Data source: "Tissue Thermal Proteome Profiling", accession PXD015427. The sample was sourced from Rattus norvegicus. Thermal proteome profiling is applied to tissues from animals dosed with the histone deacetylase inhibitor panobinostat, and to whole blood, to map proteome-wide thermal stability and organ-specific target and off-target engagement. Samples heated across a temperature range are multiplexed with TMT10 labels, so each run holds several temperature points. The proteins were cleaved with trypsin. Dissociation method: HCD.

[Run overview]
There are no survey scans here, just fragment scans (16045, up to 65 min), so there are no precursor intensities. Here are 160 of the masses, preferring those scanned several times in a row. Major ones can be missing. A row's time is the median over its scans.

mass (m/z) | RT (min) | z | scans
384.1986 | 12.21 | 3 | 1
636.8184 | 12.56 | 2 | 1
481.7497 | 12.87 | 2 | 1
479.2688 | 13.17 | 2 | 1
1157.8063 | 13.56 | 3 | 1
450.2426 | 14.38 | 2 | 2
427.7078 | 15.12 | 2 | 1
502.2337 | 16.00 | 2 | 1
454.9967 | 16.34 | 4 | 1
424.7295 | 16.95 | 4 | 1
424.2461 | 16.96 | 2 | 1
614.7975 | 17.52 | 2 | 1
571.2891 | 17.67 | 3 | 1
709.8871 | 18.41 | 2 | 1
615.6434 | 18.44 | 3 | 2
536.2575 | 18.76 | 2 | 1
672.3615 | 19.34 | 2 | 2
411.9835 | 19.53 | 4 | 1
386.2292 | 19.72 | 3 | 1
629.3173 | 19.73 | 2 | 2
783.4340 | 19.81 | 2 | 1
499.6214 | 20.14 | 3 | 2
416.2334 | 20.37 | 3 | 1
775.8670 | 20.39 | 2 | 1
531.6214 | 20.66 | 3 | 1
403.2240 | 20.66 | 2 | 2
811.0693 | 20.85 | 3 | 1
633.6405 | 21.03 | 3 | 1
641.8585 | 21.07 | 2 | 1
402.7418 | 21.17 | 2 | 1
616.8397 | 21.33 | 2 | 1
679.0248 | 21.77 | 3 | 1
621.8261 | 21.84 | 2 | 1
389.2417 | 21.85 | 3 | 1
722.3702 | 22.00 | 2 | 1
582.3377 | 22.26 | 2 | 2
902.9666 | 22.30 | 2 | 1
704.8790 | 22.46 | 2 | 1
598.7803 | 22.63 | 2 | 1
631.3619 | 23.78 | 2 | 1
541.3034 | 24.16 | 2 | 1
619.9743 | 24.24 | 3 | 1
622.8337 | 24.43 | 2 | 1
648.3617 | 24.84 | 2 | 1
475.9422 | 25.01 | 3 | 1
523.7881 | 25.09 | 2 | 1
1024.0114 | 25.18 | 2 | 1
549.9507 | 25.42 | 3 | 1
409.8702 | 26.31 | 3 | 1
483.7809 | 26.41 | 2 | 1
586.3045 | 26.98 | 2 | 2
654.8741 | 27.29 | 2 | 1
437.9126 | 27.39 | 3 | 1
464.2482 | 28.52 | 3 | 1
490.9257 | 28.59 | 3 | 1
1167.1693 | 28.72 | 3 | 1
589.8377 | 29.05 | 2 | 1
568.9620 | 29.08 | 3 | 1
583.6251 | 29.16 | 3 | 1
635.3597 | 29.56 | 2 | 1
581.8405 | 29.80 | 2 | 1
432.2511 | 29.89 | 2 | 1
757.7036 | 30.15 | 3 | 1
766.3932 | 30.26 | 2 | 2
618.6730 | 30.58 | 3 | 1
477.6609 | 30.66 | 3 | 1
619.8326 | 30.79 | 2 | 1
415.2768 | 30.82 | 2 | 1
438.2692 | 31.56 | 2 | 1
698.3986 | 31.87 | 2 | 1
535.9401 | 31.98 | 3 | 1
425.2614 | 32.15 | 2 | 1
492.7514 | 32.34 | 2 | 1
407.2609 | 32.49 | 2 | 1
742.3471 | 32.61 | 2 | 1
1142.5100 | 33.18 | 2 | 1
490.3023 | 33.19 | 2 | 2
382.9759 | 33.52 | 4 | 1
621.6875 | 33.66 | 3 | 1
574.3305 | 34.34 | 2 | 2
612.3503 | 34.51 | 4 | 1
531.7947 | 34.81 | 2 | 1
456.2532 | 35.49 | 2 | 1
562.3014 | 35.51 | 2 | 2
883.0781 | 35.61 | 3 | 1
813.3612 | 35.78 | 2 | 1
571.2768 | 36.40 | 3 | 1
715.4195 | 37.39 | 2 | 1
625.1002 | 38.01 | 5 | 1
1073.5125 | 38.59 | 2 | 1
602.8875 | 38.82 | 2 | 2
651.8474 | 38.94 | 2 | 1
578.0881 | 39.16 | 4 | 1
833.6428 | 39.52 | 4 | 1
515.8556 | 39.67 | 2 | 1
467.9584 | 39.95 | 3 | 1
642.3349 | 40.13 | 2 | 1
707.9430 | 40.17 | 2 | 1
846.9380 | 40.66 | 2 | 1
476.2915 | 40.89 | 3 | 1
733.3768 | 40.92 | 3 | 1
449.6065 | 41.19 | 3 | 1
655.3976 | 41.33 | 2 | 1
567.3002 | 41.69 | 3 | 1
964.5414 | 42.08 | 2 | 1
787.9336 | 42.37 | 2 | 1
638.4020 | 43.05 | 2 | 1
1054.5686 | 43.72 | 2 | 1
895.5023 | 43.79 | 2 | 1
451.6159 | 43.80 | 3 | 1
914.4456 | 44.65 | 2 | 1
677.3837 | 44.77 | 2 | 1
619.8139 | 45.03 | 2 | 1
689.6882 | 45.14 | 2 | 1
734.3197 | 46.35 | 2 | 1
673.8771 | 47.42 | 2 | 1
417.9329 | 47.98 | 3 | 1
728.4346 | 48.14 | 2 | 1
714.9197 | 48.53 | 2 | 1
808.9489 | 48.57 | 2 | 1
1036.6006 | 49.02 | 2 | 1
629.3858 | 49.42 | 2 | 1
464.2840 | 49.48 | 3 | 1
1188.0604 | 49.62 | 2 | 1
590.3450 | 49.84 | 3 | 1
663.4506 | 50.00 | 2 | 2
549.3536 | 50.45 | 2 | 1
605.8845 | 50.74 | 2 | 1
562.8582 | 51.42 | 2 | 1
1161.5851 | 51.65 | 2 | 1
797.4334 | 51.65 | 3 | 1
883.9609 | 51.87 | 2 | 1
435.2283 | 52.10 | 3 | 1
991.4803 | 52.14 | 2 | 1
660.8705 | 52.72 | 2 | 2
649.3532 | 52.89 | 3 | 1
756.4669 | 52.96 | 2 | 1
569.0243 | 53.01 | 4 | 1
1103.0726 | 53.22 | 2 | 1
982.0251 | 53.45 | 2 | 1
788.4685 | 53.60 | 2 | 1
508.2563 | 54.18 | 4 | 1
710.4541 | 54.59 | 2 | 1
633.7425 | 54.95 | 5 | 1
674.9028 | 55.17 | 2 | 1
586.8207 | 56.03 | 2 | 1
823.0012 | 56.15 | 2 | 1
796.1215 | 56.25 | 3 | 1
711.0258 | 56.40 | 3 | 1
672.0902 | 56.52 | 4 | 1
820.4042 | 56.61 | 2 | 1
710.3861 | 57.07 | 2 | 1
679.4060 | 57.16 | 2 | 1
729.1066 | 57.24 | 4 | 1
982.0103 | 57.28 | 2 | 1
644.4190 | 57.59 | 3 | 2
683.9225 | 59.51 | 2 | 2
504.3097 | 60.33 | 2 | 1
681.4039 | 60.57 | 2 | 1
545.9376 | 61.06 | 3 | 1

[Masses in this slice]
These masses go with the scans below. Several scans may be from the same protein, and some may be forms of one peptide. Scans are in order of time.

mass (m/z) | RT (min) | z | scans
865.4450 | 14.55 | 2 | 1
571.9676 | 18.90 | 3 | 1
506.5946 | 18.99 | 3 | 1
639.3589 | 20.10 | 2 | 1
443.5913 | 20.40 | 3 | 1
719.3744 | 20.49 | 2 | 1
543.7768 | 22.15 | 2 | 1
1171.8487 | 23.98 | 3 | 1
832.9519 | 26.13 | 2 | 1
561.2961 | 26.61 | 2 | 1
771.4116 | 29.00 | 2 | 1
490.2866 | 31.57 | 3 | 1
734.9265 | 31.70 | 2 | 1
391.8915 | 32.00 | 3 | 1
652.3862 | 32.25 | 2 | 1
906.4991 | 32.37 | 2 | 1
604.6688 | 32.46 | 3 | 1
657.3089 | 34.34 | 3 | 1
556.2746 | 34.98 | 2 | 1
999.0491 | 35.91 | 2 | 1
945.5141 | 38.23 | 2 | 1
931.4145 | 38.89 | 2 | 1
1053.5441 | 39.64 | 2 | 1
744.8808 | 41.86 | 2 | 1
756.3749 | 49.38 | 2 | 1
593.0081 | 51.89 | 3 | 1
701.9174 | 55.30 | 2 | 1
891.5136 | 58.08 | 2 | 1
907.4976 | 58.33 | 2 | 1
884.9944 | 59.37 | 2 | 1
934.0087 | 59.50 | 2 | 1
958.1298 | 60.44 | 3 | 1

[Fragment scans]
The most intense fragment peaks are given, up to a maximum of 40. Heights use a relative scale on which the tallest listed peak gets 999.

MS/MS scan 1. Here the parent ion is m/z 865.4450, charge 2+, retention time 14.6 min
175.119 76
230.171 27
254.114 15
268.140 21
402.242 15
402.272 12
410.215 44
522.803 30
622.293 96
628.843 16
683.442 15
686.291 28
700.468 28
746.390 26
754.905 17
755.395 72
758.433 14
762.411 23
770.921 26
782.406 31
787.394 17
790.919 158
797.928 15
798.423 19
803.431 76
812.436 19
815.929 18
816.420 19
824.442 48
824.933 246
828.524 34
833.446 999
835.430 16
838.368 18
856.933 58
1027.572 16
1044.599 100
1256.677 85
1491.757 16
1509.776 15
Matches:
1) (+42.01)-M(+15.99)QRPDSEQPAK(+229.16)R (confidence 0.99)
Peak labels: 175.119 y1; 700.468 y4; 828.524 y5; 1044.599 y7; 522.803 y7++; 1256.677 y9; 628.843 y9++; 770.921 y11++; 686.291 b5; 683.442 y4-NH3; 1027.572 y7-NH3; 762.411 y11-NH3++; 254.114 b2-CH4SO; 410.215 b3-CH4SO; 622.293 b5-CH4SO; 838.368 b7-CH4SO; 833.446 prec-CH4SO++; 856.933 prec-NH3++; 230.171 cleaved tag

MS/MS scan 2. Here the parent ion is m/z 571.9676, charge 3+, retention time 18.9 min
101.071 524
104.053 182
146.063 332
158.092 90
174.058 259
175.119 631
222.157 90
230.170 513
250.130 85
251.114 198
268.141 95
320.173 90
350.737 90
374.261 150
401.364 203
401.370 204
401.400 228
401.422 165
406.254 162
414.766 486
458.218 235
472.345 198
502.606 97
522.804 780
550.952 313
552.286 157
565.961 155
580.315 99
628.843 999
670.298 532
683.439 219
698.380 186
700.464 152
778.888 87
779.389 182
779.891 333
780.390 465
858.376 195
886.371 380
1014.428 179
Compared with scan 1, this peptide measures about 15.99 Da lighter. The peaks in common include scan 1's y1, y4, y7++ and y9++. Moved by the same mass: that scan's b5 to 670.298.
Matches:
1) (+42.01)-MQRPDSEQPAK(+229.16)R (confidence 0.99)
Peak labels: 175.119 y1; 700.464 y4; 350.737 y4++; 414.766 y5++; 522.804 y7++; 580.315 y8++; 628.843 y9++; 174.058 b1; 458.218 b3; 670.298 b5; 886.371 b7; 1014.428 b8; 158.092 y1-NH3; 683.439 y4-NH3; 406.254 y5-NH3++; 698.380 y10-NH3++; 146.063 a1; 858.376 a7; 565.961 prec-H2O+++; 101.071 imm. Q; 104.053 imm. M; 230.170 cleaved tag

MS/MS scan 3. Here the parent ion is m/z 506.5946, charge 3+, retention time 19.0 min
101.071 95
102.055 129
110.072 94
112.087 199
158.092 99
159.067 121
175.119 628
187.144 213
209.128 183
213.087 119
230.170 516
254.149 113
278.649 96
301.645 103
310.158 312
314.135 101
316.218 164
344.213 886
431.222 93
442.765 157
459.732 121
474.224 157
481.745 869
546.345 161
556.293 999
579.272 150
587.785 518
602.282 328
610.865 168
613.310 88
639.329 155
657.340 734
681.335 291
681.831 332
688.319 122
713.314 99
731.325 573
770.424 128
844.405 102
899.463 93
Matches:
1) (+229.16)-NPDTIEQC(+57.02)RR (confidence 0.99)
Peak labels: 175.119 y1; 310.158 y4++; 431.222 y6++; 481.745 y7++; 587.785 y9++; 344.213 b1; 556.293 b3; 657.340 b4; 770.424 b5; 899.463 b6; 158.092 y1-NH3; 474.224 y3-NH3; 602.282 y4-NH3; 301.645 y4-NH3++; 731.325 y5-NH3; 844.405 y6-NH3; 579.272 y9-NH3++; 639.329 b4-H2O; 316.218 a1; 213.087 int(PD); 314.135 int(PDT); 101.071 imm. Q; 102.055 imm. E; 112.087 imm. R-NH3; 230.170 cleaved tag

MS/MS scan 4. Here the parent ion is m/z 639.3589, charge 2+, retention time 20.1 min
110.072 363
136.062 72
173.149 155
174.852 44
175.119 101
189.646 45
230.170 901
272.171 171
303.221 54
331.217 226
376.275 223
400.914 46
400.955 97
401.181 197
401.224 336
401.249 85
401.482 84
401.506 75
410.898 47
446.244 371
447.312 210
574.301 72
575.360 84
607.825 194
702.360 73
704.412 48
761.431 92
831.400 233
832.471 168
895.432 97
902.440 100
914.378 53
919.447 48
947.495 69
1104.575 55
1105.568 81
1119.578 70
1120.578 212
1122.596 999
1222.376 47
Matches:
1) (+229.16)-TDAGQEAK(+229.16) (confidence 0.99)
Peak labels: 376.275 y1; 447.312 y2; 704.412 y4; 761.431 y5; 832.471 y6; 947.495 y7; 331.217 b1; 446.244 b2; 574.301 b4; 702.360 b5; 831.400 b6; 902.440 b7; 303.221 a1; 230.170 cleaved tag

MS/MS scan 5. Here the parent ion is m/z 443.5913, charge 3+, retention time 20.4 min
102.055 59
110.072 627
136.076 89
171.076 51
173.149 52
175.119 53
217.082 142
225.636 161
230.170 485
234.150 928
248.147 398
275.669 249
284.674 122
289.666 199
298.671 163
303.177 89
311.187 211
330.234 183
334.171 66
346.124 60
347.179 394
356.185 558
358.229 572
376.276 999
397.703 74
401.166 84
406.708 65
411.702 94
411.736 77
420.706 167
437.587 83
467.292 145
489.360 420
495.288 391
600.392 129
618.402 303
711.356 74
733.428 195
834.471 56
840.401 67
Matches:
1) (+229.16)-QHTDEIK(+229.16) (confidence 0.99)
Peak labels: 376.276 y1; 489.360 y2; 618.402 y3; 733.428 y4; 834.471 y5; 358.229 b1; 495.288 b2; 248.147 b2++; 298.671 b3++; 711.356 b4; 356.185 b4++; 840.401 b5; 420.706 b5++; 600.392 y3-H2O; 289.666 b3-H2O++; 347.179 b4-H2O++; 411.702 b5-H2O++; 330.234 a1; 467.292 a2; 437.587 prec-H2O+++; 217.082 int(TD); 346.124 int(TDE); 102.055 imm. E; 110.072 imm. H; 230.170 cleaved tag

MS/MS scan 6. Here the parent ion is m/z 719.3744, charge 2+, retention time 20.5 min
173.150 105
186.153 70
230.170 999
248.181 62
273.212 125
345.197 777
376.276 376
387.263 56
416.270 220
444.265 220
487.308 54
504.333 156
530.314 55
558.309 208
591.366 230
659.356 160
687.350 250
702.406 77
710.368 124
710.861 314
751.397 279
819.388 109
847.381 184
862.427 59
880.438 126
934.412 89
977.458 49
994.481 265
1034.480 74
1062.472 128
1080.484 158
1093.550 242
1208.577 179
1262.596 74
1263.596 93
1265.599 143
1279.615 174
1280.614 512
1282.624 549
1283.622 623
Matches:
1) (+229.16)-DVNEC(+57.02)SQK(+229.16) (confidence 0.99)
Peak labels: 376.276 y1; 504.333 y2; 591.366 y3; 751.397 y4; 880.438 y5; 994.481 y6; 1093.550 y7; 345.197 b1; 444.265 b2; 558.309 b3; 687.350 b4; 847.381 b5; 934.412 b6; 1062.472 b7; 487.308 y2-NH3; 862.427 y5-H2O; 977.458 y6-NH3; 416.270 a2; 530.314 a3; 659.356 a4; 819.388 a5; 1034.480 a7; 710.368 prec-H2O++; 710.861 prec-NH3++; 230.170 cleaved tag

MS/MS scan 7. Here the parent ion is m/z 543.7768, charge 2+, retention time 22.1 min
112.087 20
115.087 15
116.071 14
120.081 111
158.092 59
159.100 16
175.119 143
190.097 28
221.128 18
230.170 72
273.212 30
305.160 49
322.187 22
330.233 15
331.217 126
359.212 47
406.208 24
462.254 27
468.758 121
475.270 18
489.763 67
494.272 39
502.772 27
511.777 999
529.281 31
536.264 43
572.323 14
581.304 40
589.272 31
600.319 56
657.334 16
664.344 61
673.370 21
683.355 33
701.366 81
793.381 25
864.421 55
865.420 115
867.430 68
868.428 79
Matches:
1) (+229.16)-EM(+15.99)SATFR (confidence 0.99)
Peak labels: 175.119 y1; 322.187 y2; 494.272 y4; 581.304 y5; 359.212 b1; 158.092 y1-NH3; 305.160 y2-NH3; 406.208 y3-NH3; 664.344 y6-CH4SO; 529.281 b3-CH4SO; 600.319 b4-CH4SO; 701.366 b5-CH4SO; 331.217 a1; 511.777 prec-CH4SO++; 112.087 imm. R-NH3; 120.081 imm. F; 230.170 cleaved tag

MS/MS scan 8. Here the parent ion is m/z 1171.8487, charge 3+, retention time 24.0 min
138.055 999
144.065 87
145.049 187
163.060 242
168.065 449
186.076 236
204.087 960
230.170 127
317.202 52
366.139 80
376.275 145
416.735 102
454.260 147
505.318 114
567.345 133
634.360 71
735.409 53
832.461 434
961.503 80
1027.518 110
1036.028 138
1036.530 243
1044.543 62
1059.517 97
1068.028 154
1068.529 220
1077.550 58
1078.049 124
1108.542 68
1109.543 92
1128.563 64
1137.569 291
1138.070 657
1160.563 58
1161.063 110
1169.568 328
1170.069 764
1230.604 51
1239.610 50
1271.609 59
Matches:
1) (+229.16)-SHIN(+1378.48)C(+57.02)SVM(+15.99)EPTEEK(+229.16) (confidence 0.90)
Peak labels: 376.275 y1; 505.318 y2; 634.360 y3; 735.409 y4; 832.461 y5; 416.735 y5++; 961.503 y6; 1108.542 y7; 317.202 b1; 454.260 b2; 567.345 b3; 1027.518 b7; 1044.543 y7-CH4SO; 138.055 HexNAc fragment oxonium; 144.065 HexNAc fragment oxonium; 168.065 HexNAc-2H2O oxonium; 186.076 HexNAc-H2O oxonium; 204.087 HexNAc oxonium; 366.139 HexHexNAc oxonium; 1068.028 Y0++; 1169.568 Y1++; 230.170 cleaved tag; 1068.529 Y0++ iso1; 1109.543 y7 iso1; 1170.069 Y1++ iso1

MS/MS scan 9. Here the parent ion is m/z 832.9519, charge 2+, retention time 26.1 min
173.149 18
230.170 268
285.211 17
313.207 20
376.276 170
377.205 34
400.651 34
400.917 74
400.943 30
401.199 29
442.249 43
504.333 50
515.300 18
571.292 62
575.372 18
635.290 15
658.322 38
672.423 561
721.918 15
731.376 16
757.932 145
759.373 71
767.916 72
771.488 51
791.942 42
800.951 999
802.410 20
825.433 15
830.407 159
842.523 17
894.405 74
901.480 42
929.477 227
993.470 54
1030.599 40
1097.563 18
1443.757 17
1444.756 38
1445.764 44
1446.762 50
Matches:
1) (+229.16)-M(+15.99)EESTAVPAQK(+229.16) (confidence 0.99)
Peak labels: 376.276 y1; 504.333 y2; 575.372 y3; 672.423 y4; 771.488 y5; 842.523 y6; 1030.599 y8; 377.205 b1; 635.290 b3; 894.405 b6; 993.470 b7; 442.249 b2-CH4SO; 571.292 b3-CH4SO; 658.322 b4-CH4SO; 759.373 b5-CH4SO; 830.407 b6-CH4SO; 929.477 b7-CH4SO; 1097.563 b9-CH4SO; 800.951 prec-CH4SO++; 230.170 cleaved tag

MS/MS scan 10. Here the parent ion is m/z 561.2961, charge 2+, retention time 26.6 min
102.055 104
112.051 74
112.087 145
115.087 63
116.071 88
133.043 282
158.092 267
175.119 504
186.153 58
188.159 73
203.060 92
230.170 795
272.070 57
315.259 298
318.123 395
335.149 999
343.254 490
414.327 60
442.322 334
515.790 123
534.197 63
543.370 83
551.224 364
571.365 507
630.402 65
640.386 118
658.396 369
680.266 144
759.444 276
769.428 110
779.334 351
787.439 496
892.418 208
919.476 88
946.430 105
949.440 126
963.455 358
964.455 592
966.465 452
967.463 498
Matches:
1) (+229.16)-LVESEC(+57.02)R (confidence 0.90)
Peak labels: 175.119 y1; 335.149 y2; 551.224 y4; 680.266 y5; 779.334 y6; 343.254 b1; 442.322 b2; 571.365 b3; 658.396 b4; 787.439 b5; 158.092 y1-NH3; 318.123 y2-NH3; 534.197 y4-NH3; 640.386 b4-H2O; 769.428 b5-H2O; 315.259 a1; 414.327 a2; 543.370 a3; 630.402 a4; 759.444 a5; 102.055 imm. E; 112.087 imm. R-NH3; 133.043 imm. C(cam); 230.170 cleaved tag

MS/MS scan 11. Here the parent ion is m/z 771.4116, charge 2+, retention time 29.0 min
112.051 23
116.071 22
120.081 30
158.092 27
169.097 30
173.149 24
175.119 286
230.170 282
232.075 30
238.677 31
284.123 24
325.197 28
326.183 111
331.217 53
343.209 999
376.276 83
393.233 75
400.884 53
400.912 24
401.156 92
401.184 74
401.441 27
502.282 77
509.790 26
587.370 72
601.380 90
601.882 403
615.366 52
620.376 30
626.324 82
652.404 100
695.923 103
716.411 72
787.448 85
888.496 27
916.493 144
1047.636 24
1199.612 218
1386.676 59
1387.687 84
Matches:
1) (+229.16)-TGNLTAEPADPAR (confidence 0.99)
Peak labels: 175.119 y1; 343.209 y3; 626.324 y6; 331.217 b1; 502.282 b3; 615.366 b4; 716.411 b5; 787.448 b6; 916.493 b7; 1199.612 b10; 158.092 y1-NH3; 325.197 y3-H2O; 326.183 y3-NH3; 587.370 a4; 888.496 a7; 169.097 int(PA); 284.123 int(PAD); 230.170 cleaved tag

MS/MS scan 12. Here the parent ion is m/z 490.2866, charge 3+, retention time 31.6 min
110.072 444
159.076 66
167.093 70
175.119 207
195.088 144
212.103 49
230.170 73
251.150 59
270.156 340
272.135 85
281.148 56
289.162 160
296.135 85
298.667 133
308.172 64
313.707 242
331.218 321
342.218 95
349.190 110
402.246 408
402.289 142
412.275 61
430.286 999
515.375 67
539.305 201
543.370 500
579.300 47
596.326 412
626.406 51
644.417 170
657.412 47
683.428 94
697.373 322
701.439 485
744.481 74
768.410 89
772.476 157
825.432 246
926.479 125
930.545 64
Matches:
1) (+229.16)-TVLTGATGHLNR (confidence 0.99)
Peak labels: 175.119 y1; 289.162 y2; 402.246 y3; 539.305 y4; 270.156 y4++; 596.326 y5; 298.667 y5++; 697.373 y6; 349.190 y6++; 768.410 y7; 825.432 y8; 926.479 y9; 331.218 b1; 430.286 b2; 543.370 b3; 644.417 b4; 701.439 b5; 772.476 b6; 930.545 b8; 272.135 y2-NH3; 579.300 y5-NH3; 412.275 b2-H2O; 626.406 b4-H2O; 683.428 b5-H2O; 402.289 a2; 515.375 a3; 744.481 a6; 159.076 int(TG); 167.093 int(GH-CO); 195.088 int(GH); 251.150 int(HL); 296.135 int(TGH); 308.172 int(GHL); 110.072 imm. H; 230.170 cleaved tag

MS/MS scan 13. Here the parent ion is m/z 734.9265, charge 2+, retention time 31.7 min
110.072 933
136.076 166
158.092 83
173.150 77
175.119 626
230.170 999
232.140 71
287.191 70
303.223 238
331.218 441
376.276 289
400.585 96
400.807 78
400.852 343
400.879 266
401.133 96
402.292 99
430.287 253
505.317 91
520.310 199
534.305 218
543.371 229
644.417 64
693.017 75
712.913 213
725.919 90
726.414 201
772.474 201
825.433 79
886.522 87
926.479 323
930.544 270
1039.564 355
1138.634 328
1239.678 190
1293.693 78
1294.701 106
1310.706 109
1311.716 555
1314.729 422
The same neutral mass as scan 12, in a different charge state and at about the same time. Shared peaks include that scan's b2, b3, b4, b6, b8, y1, y8 and y9.
Matches:
1) (+229.16)-TVLTGATGHLNR (confidence 0.99)
Peak labels: 175.119 y1; 825.433 y8; 926.479 y9; 1039.564 y10; 1138.634 y11; 331.218 b1; 430.287 b2; 543.371 b3; 644.417 b4; 772.474 b6; 930.544 b8; 534.305 b9++; 158.092 y1-NH3; 303.223 a1; 402.292 a2; 725.919 prec-H2O++; 726.414 prec-NH3++; 110.072 imm. H; 230.170 cleaved tag

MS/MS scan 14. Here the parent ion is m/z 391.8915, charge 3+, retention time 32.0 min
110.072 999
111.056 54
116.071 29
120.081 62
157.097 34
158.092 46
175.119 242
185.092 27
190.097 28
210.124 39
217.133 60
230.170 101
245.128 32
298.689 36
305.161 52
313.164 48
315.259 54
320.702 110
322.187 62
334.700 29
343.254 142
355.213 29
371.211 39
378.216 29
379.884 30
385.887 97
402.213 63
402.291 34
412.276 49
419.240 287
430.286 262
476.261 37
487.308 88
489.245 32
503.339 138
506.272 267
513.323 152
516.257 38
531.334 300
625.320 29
Matches:
1) (+229.16)-LSTHSPFR (confidence 0.99)
Peak labels: 175.119 y1; 322.187 y2; 419.240 y3; 210.124 y3++; 506.272 y4; 343.254 b1; 430.286 b2; 531.334 b3; 334.700 b4++; 378.216 b5++; 158.092 y1-NH3; 305.161 y2-NH3; 402.213 y3-NH3; 489.245 y4-NH3; 245.128 y4-NH3++; 625.320 y5-H2O; 313.164 y5-H2O++; 412.276 b2-H2O; 513.323 b3-H2O; 315.259 a1; 402.291 a2; 503.339 a3; 385.887 prec-H2O+++; 157.097 int(SP-CO); 185.092 int(SP); 110.072 imm. H; 120.081 imm. F; 230.170 cleaved tag

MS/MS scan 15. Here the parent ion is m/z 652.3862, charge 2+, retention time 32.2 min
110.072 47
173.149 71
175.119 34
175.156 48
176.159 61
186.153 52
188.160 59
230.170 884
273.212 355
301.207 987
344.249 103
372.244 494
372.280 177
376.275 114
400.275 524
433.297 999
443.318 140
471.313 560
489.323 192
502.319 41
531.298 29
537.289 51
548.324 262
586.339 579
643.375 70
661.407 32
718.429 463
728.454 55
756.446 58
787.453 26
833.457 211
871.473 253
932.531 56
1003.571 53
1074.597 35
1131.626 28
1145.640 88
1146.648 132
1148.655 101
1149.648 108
Matches:
1) (+229.16)-AVGEGIDGK(+229.16) (confidence 0.99)
Peak labels: 376.275 y1; 433.297 y2; 548.324 y3; 661.407 y4; 718.429 y5; 301.207 b1; 400.275 b2; 586.339 b4; 756.446 b6; 871.473 b7; 531.298 y3-NH3; 273.212 a1; 372.280 a2; 728.454 a6; 643.375 prec-H2O++; 230.170 cleaved tag

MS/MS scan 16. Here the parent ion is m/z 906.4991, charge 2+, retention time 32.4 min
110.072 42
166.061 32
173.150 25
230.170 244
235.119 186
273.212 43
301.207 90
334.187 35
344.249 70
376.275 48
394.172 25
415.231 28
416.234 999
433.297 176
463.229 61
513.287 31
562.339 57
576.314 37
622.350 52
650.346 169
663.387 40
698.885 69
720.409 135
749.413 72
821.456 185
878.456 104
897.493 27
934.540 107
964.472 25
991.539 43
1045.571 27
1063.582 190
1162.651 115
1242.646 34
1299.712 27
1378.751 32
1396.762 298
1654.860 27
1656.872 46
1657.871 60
Matches:
1) (+229.16)-ADPHVEITGTEGK(+229.16) (confidence 0.99)
Peak labels: 376.275 y1; 433.297 y2; 562.339 y3; 663.387 y4; 720.409 y5; 821.456 y6; 934.540 y7; 1063.582 y8; 1162.651 y9; 1299.712 y10; 1396.762 y11; 698.885 y11++; 301.207 b1; 416.234 b2; 513.287 b3; 650.346 b4; 749.413 b5; 878.456 b6; 991.539 b7; 1045.571 y8-H2O; 1378.751 y11-H2O; 273.212 a1; 622.350 a4; 897.493 prec-H2O++; 235.119 int(PH); 334.187 int(PHV); 463.229 int(PHVE); 576.314 int(PHVEI); 110.072 imm. H; 230.170 cleaved tag

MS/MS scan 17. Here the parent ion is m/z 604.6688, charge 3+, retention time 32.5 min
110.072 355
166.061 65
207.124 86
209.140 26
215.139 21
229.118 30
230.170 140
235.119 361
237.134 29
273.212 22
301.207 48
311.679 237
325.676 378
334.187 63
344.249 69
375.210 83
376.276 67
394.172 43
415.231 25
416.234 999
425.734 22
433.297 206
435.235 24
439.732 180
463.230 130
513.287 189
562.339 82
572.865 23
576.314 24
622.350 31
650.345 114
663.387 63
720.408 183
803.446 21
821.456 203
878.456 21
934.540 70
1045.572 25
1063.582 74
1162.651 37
The same neutral mass as scan 16, in a different charge state and at about the same time. The peaks in common include scan 16's y2, y3, y4, y5, y6, y7, y8 and y9.
Matches:
1) (+229.16)-ADPHVEITGTEGK(+229.16) (confidence 0.99)
Peak labels: 376.276 y1; 433.297 y2; 562.339 y3; 663.387 y4; 720.408 y5; 821.456 y6; 934.540 y7; 1063.582 y8; 1162.651 y9; 301.207 b1; 416.234 b2; 513.287 b3; 650.345 b4; 325.676 b4++; 375.210 b5++; 878.456 b6; 439.732 b6++; 803.446 y6-H2O; 1045.572 y8-H2O; 273.212 a1; 622.350 a4; 207.124 int(PH-CO); 209.140 int(HV-CO); 215.139 int(IT); 229.118 int(VE); 235.119 int(PH); 237.134 int(HV); 334.187 int(PHV); 463.230 int(PHVE); 576.314 int(PHVEI); 110.072 imm. H; 230.170 cleaved tag

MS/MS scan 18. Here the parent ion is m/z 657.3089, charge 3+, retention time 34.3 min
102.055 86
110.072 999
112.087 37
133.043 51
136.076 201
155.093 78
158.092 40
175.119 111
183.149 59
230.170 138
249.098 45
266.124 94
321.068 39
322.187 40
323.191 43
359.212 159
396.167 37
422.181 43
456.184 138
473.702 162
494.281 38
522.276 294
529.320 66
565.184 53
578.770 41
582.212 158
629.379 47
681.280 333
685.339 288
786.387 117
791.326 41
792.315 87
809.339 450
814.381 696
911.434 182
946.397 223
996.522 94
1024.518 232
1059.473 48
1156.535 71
Matches:
1) (+229.16)-EYYEPLHQVC(+57.02)C(+57.02)SR (confidence 0.99)
Peak labels: 175.119 y1; 422.181 y3; 582.212 y4; 681.280 y5; 809.339 y6; 946.397 y7; 473.702 y7++; 1059.473 y8; 1156.535 y9; 578.770 y9++; 359.212 b1; 522.276 b2; 685.339 b3; 814.381 b4; 911.434 b5; 1024.518 b6; 158.092 y1-NH3; 565.184 y4-NH3; 791.326 y6-H2O; 792.315 y6-NH3; 396.167 y6-H2O++; 494.281 a2; 786.387 a4; 996.522 a6; 266.124 int(HQ); 321.068 int(C(+57.02)C(+57.02)); 102.055 imm. E; 110.072 imm. H; 112.087 imm. R-NH3; 133.043 imm. C(cam); 136.076 imm. Y; 230.170 cleaved tag

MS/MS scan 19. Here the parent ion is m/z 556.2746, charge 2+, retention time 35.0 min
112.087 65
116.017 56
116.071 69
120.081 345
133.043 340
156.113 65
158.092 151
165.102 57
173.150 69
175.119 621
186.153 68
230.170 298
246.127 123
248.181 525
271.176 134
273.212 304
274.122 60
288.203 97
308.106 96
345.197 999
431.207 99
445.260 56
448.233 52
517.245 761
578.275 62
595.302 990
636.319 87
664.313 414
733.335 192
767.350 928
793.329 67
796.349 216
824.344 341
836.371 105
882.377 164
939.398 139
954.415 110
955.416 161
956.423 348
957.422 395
Matches:
1) (+229.16)-DGDFC(+57.02)LR (confidence 0.99)
Peak labels: 175.119 y1; 288.203 y2; 448.233 y3; 595.302 y4; 767.350 y6; 345.197 b1; 517.245 b3; 664.313 b4; 824.344 b5; 158.092 y1-NH3; 271.176 y2-NH3; 431.207 y3-NH3; 578.275 y4-NH3; 636.319 a4; 796.349 a5; 246.127 int(C(+57.02)L-CO); 274.122 int(C(+57.02)L); 308.106 int(FC(+57.02)); 112.087 imm. R-NH3; 120.081 imm. F; 133.043 imm. C(cam); 230.170 cleaved tag

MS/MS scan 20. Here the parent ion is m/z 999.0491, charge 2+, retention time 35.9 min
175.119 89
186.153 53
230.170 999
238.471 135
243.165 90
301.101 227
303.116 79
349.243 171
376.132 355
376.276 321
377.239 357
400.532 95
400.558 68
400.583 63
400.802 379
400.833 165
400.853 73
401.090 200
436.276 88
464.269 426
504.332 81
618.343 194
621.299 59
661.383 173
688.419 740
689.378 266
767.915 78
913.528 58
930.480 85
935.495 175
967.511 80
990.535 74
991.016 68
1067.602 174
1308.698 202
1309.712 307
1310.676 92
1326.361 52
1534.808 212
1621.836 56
Matches:
1) (+229.16)-FSPGAPSGPGPQPSQK(+229.16) (confidence 0.99)
Peak labels: 376.276 y1; 504.332 y2; 688.419 y4; 913.528 y6; 1067.602 y8; 1308.698 y11; 377.239 b1; 464.269 b2; 618.343 b4; 689.378 b5; 930.480 b8; 1621.836 b15; 349.243 a1; 436.276 a2; 661.383 a5; 990.535 prec-NH3++; 230.170 cleaved tag; 1309.712 y11 iso1

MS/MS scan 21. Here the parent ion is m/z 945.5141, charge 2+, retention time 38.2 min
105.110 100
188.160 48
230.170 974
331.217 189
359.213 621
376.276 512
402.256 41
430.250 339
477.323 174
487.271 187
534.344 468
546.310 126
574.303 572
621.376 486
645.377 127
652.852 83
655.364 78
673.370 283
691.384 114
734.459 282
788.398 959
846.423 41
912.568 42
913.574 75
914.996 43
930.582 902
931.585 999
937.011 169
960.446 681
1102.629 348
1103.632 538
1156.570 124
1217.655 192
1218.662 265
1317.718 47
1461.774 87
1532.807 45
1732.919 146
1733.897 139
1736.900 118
Matches:
1) (+229.16)-EAGSVN(+0.98)GDPVLSGTK(+229.16) (confidence 0.99)
Peak labels: 376.276 y1; 477.323 y2; 534.344 y3; 621.376 y4; 734.459 y5; 930.582 y7; 1102.629 y9; 1217.655 y10; 359.213 b1; 430.250 b2; 487.271 b3; 574.303 b4; 673.370 b5; 788.398 b6; 960.446 b8; 1156.570 b10; 912.568 y7-H2O; 655.364 b5-H2O; 331.217 a1; 402.256 a2; 546.310 a4; 645.377 a5; 230.170 cleaved tag; 931.585 y7 iso1; 1218.662 y10 iso1

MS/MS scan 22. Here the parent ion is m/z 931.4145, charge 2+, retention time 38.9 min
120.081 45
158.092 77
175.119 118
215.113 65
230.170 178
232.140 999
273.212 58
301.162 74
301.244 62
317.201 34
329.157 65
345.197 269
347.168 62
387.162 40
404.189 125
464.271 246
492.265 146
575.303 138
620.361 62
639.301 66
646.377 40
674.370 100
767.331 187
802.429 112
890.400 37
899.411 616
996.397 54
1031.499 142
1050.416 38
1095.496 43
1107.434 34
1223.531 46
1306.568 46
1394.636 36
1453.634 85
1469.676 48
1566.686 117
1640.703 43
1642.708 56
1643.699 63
Matches:
1) (+229.16)-DFM(+15.99)VQGGDFSEGN(+0.98)GR (confidence 0.99)
Peak labels: 175.119 y1; 232.140 y2; 347.168 y3; 404.189 y4; 767.331 y7; 996.397 y10; 1223.531 y12; 345.197 b1; 492.265 b2; 639.301 b3; 1095.496 b8; 158.092 y1-NH3; 215.113 y2-NH3; 329.157 y3-H2O; 387.162 y4-NH3; 1107.434 y11-NH3; 1306.568 y13-CH4SO; 1453.634 y14-CH4SO; 575.303 b3-CH4SO; 674.370 b4-CH4SO; 802.429 b5-CH4SO; 1031.499 b8-CH4SO; 1394.636 b11-CH4SO; 1566.686 b13-CH4SO; 317.201 a1; 464.271 a2; 899.411 prec-CH4SO++; 120.081 imm. F; 230.170 cleaved tag

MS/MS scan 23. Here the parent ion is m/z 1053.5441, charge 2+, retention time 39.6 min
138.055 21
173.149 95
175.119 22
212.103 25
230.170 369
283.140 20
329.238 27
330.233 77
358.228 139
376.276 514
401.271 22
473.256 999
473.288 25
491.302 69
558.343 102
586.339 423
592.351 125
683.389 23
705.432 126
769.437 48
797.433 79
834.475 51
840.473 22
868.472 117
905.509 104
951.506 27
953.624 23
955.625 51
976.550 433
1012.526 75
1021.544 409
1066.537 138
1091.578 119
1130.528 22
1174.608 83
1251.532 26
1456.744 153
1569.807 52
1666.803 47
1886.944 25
Matches:
1) (+229.16)-QDLPNAM(+15.99)N(+0.98)AAEITDK(+229.16) (confidence 0.99)
Peak labels: 376.276 y1; 491.302 y2; 592.351 y3; 705.432 y4; 834.475 y5; 905.509 y6; 976.550 y7; 1091.578 y8; 358.228 b1; 473.256 b2; 586.339 b3; 683.389 b4; 797.433 b5; 868.472 b6; 1130.528 b8; 473.288 y2-H2O; 1174.608 y9-CH4SO; 1456.744 y12-CH4SO; 951.506 b7-CH4SO; 1066.537 b8-CH4SO; 1666.803 b14-CH4SO; 330.233 a1; 558.343 a3; 769.437 a5; 840.473 a6; 1021.544 prec-CH4SO++; 212.103 int(PN); 283.140 int(PNA); 230.170 cleaved tag

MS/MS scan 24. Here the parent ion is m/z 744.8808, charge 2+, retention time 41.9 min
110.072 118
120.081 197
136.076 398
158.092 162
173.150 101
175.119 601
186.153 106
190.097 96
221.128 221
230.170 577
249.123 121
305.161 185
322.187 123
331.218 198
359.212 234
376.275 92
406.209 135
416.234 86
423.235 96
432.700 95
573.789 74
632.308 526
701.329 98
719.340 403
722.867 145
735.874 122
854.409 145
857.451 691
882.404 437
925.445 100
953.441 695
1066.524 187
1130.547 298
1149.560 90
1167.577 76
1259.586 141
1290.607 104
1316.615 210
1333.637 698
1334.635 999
Matches:
1) (+229.16)-EGTDSYAITFR (confidence 0.99)
Peak labels: 175.119 y1; 322.187 y2; 423.235 y3; 857.451 y7; 1130.547 y10; 359.212 b1; 416.234 b2; 632.308 b4; 719.340 b5; 882.404 b6; 953.441 b7; 1066.524 b8; 1167.577 b9; 158.092 y1-NH3; 305.161 y2-NH3; 406.209 y3-NH3; 701.329 b5-H2O; 1149.560 b9-H2O; 331.218 a1; 854.409 a6; 925.445 a7; 735.874 prec-H2O++; 221.128 int(TF-CO); 249.123 int(TF); 120.081 imm. F; 136.076 imm. Y; 230.170 cleaved tag

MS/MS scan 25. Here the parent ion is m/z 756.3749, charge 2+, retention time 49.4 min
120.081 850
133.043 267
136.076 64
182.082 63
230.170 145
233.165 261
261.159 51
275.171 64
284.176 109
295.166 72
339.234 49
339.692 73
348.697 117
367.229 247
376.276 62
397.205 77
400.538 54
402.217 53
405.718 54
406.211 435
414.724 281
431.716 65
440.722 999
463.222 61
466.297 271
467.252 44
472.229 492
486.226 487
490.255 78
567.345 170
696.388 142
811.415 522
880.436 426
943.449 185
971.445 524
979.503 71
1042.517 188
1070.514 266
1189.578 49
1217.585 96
Matches:
1) (+229.16)-HVTEDC(+57.02)VFIY (confidence 0.99)
Peak labels: 182.082 y1; 295.166 y2; 367.229 b1; 466.297 b2; 567.345 b3; 696.388 b4; 811.415 b5; 406.211 b5++; 971.445 b6; 486.226 b6++; 1070.514 b7; 1217.585 b8; 397.205 b5-H2O++; 339.234 a1; 943.449 a6; 1042.517 a7; 233.165 int(FI-CO); 261.159 int(FI); 120.081 imm. F; 133.043 imm. C(cam); 136.076 imm. Y; 230.170 cleaved tag

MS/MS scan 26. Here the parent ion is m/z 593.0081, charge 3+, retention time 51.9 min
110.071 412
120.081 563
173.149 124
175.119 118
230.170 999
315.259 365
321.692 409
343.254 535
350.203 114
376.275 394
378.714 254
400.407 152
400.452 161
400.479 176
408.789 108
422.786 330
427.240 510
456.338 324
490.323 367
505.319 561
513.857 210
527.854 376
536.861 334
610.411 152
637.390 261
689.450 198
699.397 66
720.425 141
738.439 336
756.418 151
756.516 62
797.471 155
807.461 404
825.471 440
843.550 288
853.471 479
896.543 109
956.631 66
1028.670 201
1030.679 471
Matches:
1) (+229.16)-LFFTSVPGGHEK(+229.16) (confidence 0.99)
Peak labels: 376.275 y1; 505.319 y2; 321.692 y3++; 699.397 y4; 350.203 y4++; 756.418 y5; 378.714 y5++; 853.471 y6; 427.240 y6++; 343.254 b1; 490.323 b2; 637.390 b3; 738.439 b4; 825.471 b5; 720.425 b4-H2O; 807.461 b5-H2O; 315.259 a1; 797.471 a5; 110.071 imm. H; 120.081 imm. F; 230.170 cleaved tag

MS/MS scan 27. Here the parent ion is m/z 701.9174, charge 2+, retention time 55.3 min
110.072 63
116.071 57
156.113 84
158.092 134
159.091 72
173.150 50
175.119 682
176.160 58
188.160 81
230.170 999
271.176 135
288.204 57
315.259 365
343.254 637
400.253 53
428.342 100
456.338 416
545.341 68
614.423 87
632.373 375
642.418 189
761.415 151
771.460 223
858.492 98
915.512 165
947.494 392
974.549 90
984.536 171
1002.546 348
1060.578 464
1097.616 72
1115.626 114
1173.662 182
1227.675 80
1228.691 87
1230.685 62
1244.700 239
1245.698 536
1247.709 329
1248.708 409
Matches:
1) (+229.16)-LLWESGSLLR (confidence 0.99)
Peak labels: 175.119 y1; 288.204 y2; 545.341 y5; 632.373 y6; 761.415 y7; 947.494 y8; 1060.578 y9; 343.254 b1; 456.338 b2; 642.418 b3; 771.460 b4; 858.492 b5; 915.512 b6; 1002.546 b7; 1115.626 b8; 158.092 y1-NH3; 271.176 y2-NH3; 984.536 b7-H2O; 1097.616 b8-H2O; 315.259 a1; 428.342 a2; 614.423 a3; 974.549 a7; 159.091 imm. W; 230.170 cleaved tag

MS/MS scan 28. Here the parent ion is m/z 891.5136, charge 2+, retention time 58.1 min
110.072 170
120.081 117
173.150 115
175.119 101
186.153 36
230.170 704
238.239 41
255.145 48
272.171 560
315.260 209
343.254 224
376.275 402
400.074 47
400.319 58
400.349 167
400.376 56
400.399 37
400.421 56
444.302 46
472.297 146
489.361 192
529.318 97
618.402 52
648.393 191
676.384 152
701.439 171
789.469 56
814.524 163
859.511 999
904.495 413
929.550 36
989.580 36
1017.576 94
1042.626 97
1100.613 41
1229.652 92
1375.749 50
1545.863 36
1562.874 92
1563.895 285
Matches:
1) (+229.16)-IEGFLDIM(+15.99)EIK(+229.16) (confidence 0.99)
Peak labels: 376.275 y1; 489.361 y2; 618.402 y3; 343.254 b1; 472.297 b2; 529.318 b3; 676.384 b4; 789.469 b5; 904.495 b6; 1017.576 b7; 701.439 y4-CH4SO; 814.524 y5-CH4SO; 929.550 y6-CH4SO; 1042.626 y7-CH4SO; 1100.613 b8-CH4SO; 1229.652 b9-CH4SO; 315.260 a1; 444.302 a2; 648.393 a4; 989.580 a7; 859.511 prec-CH4SO++; 120.081 imm. F; 230.170 cleaved tag

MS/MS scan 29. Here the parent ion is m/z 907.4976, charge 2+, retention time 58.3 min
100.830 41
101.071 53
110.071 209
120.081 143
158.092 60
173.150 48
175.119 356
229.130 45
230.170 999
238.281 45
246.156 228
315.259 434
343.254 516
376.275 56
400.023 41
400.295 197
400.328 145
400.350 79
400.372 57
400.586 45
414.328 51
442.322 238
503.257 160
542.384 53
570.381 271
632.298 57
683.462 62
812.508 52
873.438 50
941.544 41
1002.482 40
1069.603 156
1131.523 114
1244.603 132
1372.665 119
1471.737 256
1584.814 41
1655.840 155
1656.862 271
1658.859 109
Matches:
1) (+229.16)-IVQLEEQIEQEAR (confidence 0.99)
Peak labels: 175.119 y1; 246.156 y2; 503.257 y4; 632.298 y5; 873.438 y7; 1002.482 y8; 1131.523 y9; 1244.603 y10; 1372.665 y11; 1471.737 y12; 343.254 b1; 442.322 b2; 570.381 b3; 683.462 b4; 812.508 b5; 941.544 b6; 1069.603 b7; 158.092 y1-NH3; 229.130 y2-NH3; 315.259 a1; 414.328 a2; 542.384 a3; 101.071 imm. Q; 230.170 cleaved tag

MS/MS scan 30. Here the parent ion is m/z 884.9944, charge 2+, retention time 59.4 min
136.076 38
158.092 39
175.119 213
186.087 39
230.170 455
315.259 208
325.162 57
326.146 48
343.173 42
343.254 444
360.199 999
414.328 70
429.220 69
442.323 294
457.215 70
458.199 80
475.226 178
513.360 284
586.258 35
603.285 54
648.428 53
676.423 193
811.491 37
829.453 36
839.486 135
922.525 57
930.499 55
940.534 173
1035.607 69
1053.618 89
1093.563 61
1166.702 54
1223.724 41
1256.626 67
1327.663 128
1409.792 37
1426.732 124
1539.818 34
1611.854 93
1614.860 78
Matches:
1) (+229.16)-LVAYYTLIGAN(+0.98)GQR (confidence 0.99)
Peak labels: 175.119 y1; 360.199 y3; 475.226 y4; 603.285 y6; 829.453 y8; 930.499 y9; 1093.563 y10; 1256.626 y11; 1327.663 y12; 1426.732 y13; 343.254 b1; 442.323 b2; 513.360 b3; 676.423 b4; 839.486 b5; 940.534 b6; 1053.618 b7; 1166.702 b8; 1223.724 b9; 1409.792 b11; 158.092 y1-NH3; 343.173 y3-NH3; 457.215 y4-H2O; 458.199 y4-NH3; 586.258 y6-NH3; 922.525 b6-H2O; 1035.607 b7-H2O; 315.259 a1; 414.328 a2; 648.428 a4; 811.491 a5; 186.087 int(GQ); 136.076 imm. Y; 230.170 cleaved tag

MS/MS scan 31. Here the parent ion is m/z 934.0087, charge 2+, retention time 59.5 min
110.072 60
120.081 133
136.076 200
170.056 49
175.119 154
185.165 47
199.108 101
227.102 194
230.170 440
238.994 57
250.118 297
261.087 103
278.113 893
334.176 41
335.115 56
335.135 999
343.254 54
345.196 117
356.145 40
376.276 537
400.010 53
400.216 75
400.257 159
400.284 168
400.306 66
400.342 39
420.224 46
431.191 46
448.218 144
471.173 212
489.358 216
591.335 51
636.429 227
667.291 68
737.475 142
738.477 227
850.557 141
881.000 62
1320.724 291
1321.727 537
Matches:
1) NYGLVPEEDITFIK(+229.16) (confidence 0.99)
Peak labels: 376.276 y1; 489.358 y2; 636.429 y3; 737.475 y4; 850.557 y5; 1320.724 y9; 278.113 b2; 335.135 b3; 448.218 b4; 261.087 b2-NH3; 431.191 b4-NH3; 250.118 a2; 420.224 a4; 199.108 int(PE-CO); 227.102 int(PE); 334.176 int(YGL); 356.145 int(PEE); 471.173 int(PEED); 120.081 imm. F; 136.076 imm. Y; 230.170 cleaved tag

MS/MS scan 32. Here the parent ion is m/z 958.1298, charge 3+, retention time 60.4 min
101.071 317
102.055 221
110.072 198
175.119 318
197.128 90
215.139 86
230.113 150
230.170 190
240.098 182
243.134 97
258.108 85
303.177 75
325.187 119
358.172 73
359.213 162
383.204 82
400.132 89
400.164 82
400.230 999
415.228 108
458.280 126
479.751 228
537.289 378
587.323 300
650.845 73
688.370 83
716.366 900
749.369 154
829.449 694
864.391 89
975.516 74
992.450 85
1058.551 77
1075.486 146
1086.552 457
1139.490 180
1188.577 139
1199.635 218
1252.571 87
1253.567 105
Matches:
1) (+229.16)-EVEELEQLTQQLM(+15.99)QDM(+15.99)EHPQR (confidence 0.99)
Peak labels: 175.119 y1; 303.177 y2; 400.230 y3; 537.289 y4; 359.213 b1; 458.280 b2; 587.323 b3; 716.366 b4; 829.449 b5; 1086.552 b7; 1199.635 b8; 383.204 y3-NH3; 749.369 y6-CH4SO; 864.391 y7-CH4SO; 992.450 y8-CH4SO; 1139.490 y9-CH4SO; 1252.571 y10-CH4SO; 688.370 a4; 1058.551 a7; 197.128 int(LT-H2O); 215.139 int(LT); 230.113 int(TQ); 240.098 int(EQ-H2O); 243.134 int(EL); 258.108 int(EQ); 358.172 int(TQQ); 101.071 imm. Q; 102.055 imm. E; 110.072 imm. H; 230.170 cleaved tag; 1253.567 y10-CH4SO iso1

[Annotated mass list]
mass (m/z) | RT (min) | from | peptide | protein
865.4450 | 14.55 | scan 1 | (+42.01)-M(+15.99)QRPDSEQPAK(+229.16)R | Samhd1
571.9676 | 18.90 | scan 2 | (+42.01)-MQRPDSEQPAK(+229.16)R | Samhd1
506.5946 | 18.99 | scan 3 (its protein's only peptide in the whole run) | (+229.16)-NPDTIEQC(+57.02)RR | Ergic3 (rests on one peptide)
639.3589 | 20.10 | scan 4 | (+229.16)-TDAGQEAK(+229.16) | C3
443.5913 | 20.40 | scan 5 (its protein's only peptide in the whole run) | (+229.16)-QHTDEIK(+229.16) | Mmrn2 (rests on one peptide)
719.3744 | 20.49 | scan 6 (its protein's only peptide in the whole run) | (+229.16)-DVNEC(+57.02)SQK(+229.16) | Gas6 (rests on one peptide)
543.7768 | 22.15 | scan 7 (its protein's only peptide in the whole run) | (+229.16)-EM(+15.99)SATFR | Lpar1 (rests on one peptide)
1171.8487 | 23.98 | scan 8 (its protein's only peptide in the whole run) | (+229.16)-SHIN(+1378.48)C(+57.02)SVM(+15.99)EPTEEK(+229.16) | Ctsc (rests on one peptide)
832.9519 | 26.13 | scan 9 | (+229.16)-M(+15.99)EESTAVPAQK(+229.16) | Pitrm1
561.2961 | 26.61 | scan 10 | (+229.16)-LVESEC(+57.02)R | Txndc17
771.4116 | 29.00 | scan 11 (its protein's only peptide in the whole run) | (+229.16)-TGNLTAEPADPAR | Cdan1 (rests on one peptide)
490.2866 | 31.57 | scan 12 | (+229.16)-TVLTGATGHLNR | C3
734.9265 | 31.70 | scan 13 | (+229.16)-TVLTGATGHLNR | C3
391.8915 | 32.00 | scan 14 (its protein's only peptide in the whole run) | (+229.16)-LSTHSPFR | Epb41 (rests on one peptide)
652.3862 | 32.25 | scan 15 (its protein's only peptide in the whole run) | (+229.16)-AVGEGIDGK(+229.16) | Map10 (rests on one peptide)
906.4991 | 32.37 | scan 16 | (+229.16)-ADPHVEITGTEGK(+229.16) | Samhd1
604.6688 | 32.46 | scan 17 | (+229.16)-ADPHVEITGTEGK(+229.16) | Samhd1
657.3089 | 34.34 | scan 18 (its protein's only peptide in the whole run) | (+229.16)-EYYEPLHQVC(+57.02)C(+57.02)SR | Ltbr (rests on one peptide)
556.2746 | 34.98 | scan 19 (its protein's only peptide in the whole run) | (+229.16)-DGDFC(+57.02)LR | Capn8 (rests on one peptide)
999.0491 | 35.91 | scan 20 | (+229.16)-FSPGAPSGPGPQPSQK(+229.16) | Zyx
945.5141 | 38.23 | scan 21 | (+229.16)-EAGSVN(+0.98)GDPVLSGTK(+229.16) | Custos
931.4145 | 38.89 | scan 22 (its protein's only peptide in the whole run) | (+229.16)-DFM(+15.99)VQGGDFSEGN(+0.98)GR | Ppig (rests on one peptide)
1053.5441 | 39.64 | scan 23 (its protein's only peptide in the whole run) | (+229.16)-QDLPNAM(+15.99)N(+0.98)AAEITDK(+229.16) | Arf1 (or a close relative) (rests on one peptide)
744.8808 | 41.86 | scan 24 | (+229.16)-EGTDSYAITFR | Plcg2
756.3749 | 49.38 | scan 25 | (+229.16)-HVTEDC(+57.02)VFIY | Txndc17
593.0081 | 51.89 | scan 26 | (+229.16)-LFFTSVPGGHEK(+229.16) | Custos
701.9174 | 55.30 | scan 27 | (+229.16)-LLWESGSLLR | C3
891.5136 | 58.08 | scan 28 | (+229.16)-IEGFLDIM(+15.99)EIK(+229.16) | Plcg2
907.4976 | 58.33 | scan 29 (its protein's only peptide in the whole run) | (+229.16)-IVQLEEQIEQEAR | Myh11 (rests on one peptide)
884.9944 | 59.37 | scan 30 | (+229.16)-LVAYYTLIGAN(+0.98)GQR | C3
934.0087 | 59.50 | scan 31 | NYGLVPEEDITFIK(+229.16) | Samhd1
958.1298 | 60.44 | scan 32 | (+229.16)-EVEELEQLTQQLM(+15.99)QDM(+15.99)EHPQR | Zyx

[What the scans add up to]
- Scans 1, 2, 16, 17 and 31: 3 peptides of Deoxynucleoside triphosphate triphosphohydrolase SAMHD1 (Samhd1, D3Z898). These scans cover residues 1-12, 255-268 and 398-410 of its 620 residues.
- Scans 4, 12, 13, 27 and 30: 4 peptides of Complement C3 (C3, P01026). These scans cover residues 75-86, 478-485, 530-543 and 1311-1320 of its 1663 residues.
- Scans 10 and 25: 2 peptides of Thioredoxin domain-containing protein 17 (Txndc17, B0K010). These scans cover residues 59-68 and 105-111 of its 123 residues.
- Scans 20 and 32: 2 peptides of Zyxin (Zyx, D4A7U1). These scans cover residues 374-389 and 450-470 of its 667 residues.
- Scans 21 and 26: 2 peptides of Protein CUSTOS (Custos, Q5I034). These scans cover residues 144-155 and 235-249 of its 277 residues.
- Scans 24 and 28: 2 peptides of 1-phosphatidylinositol 4,5-bisphosphate phosphodiesterase gamma-2 (Plcg2, P24135). These scans cover residues 61-71 and 675-685 of its 1265 residues.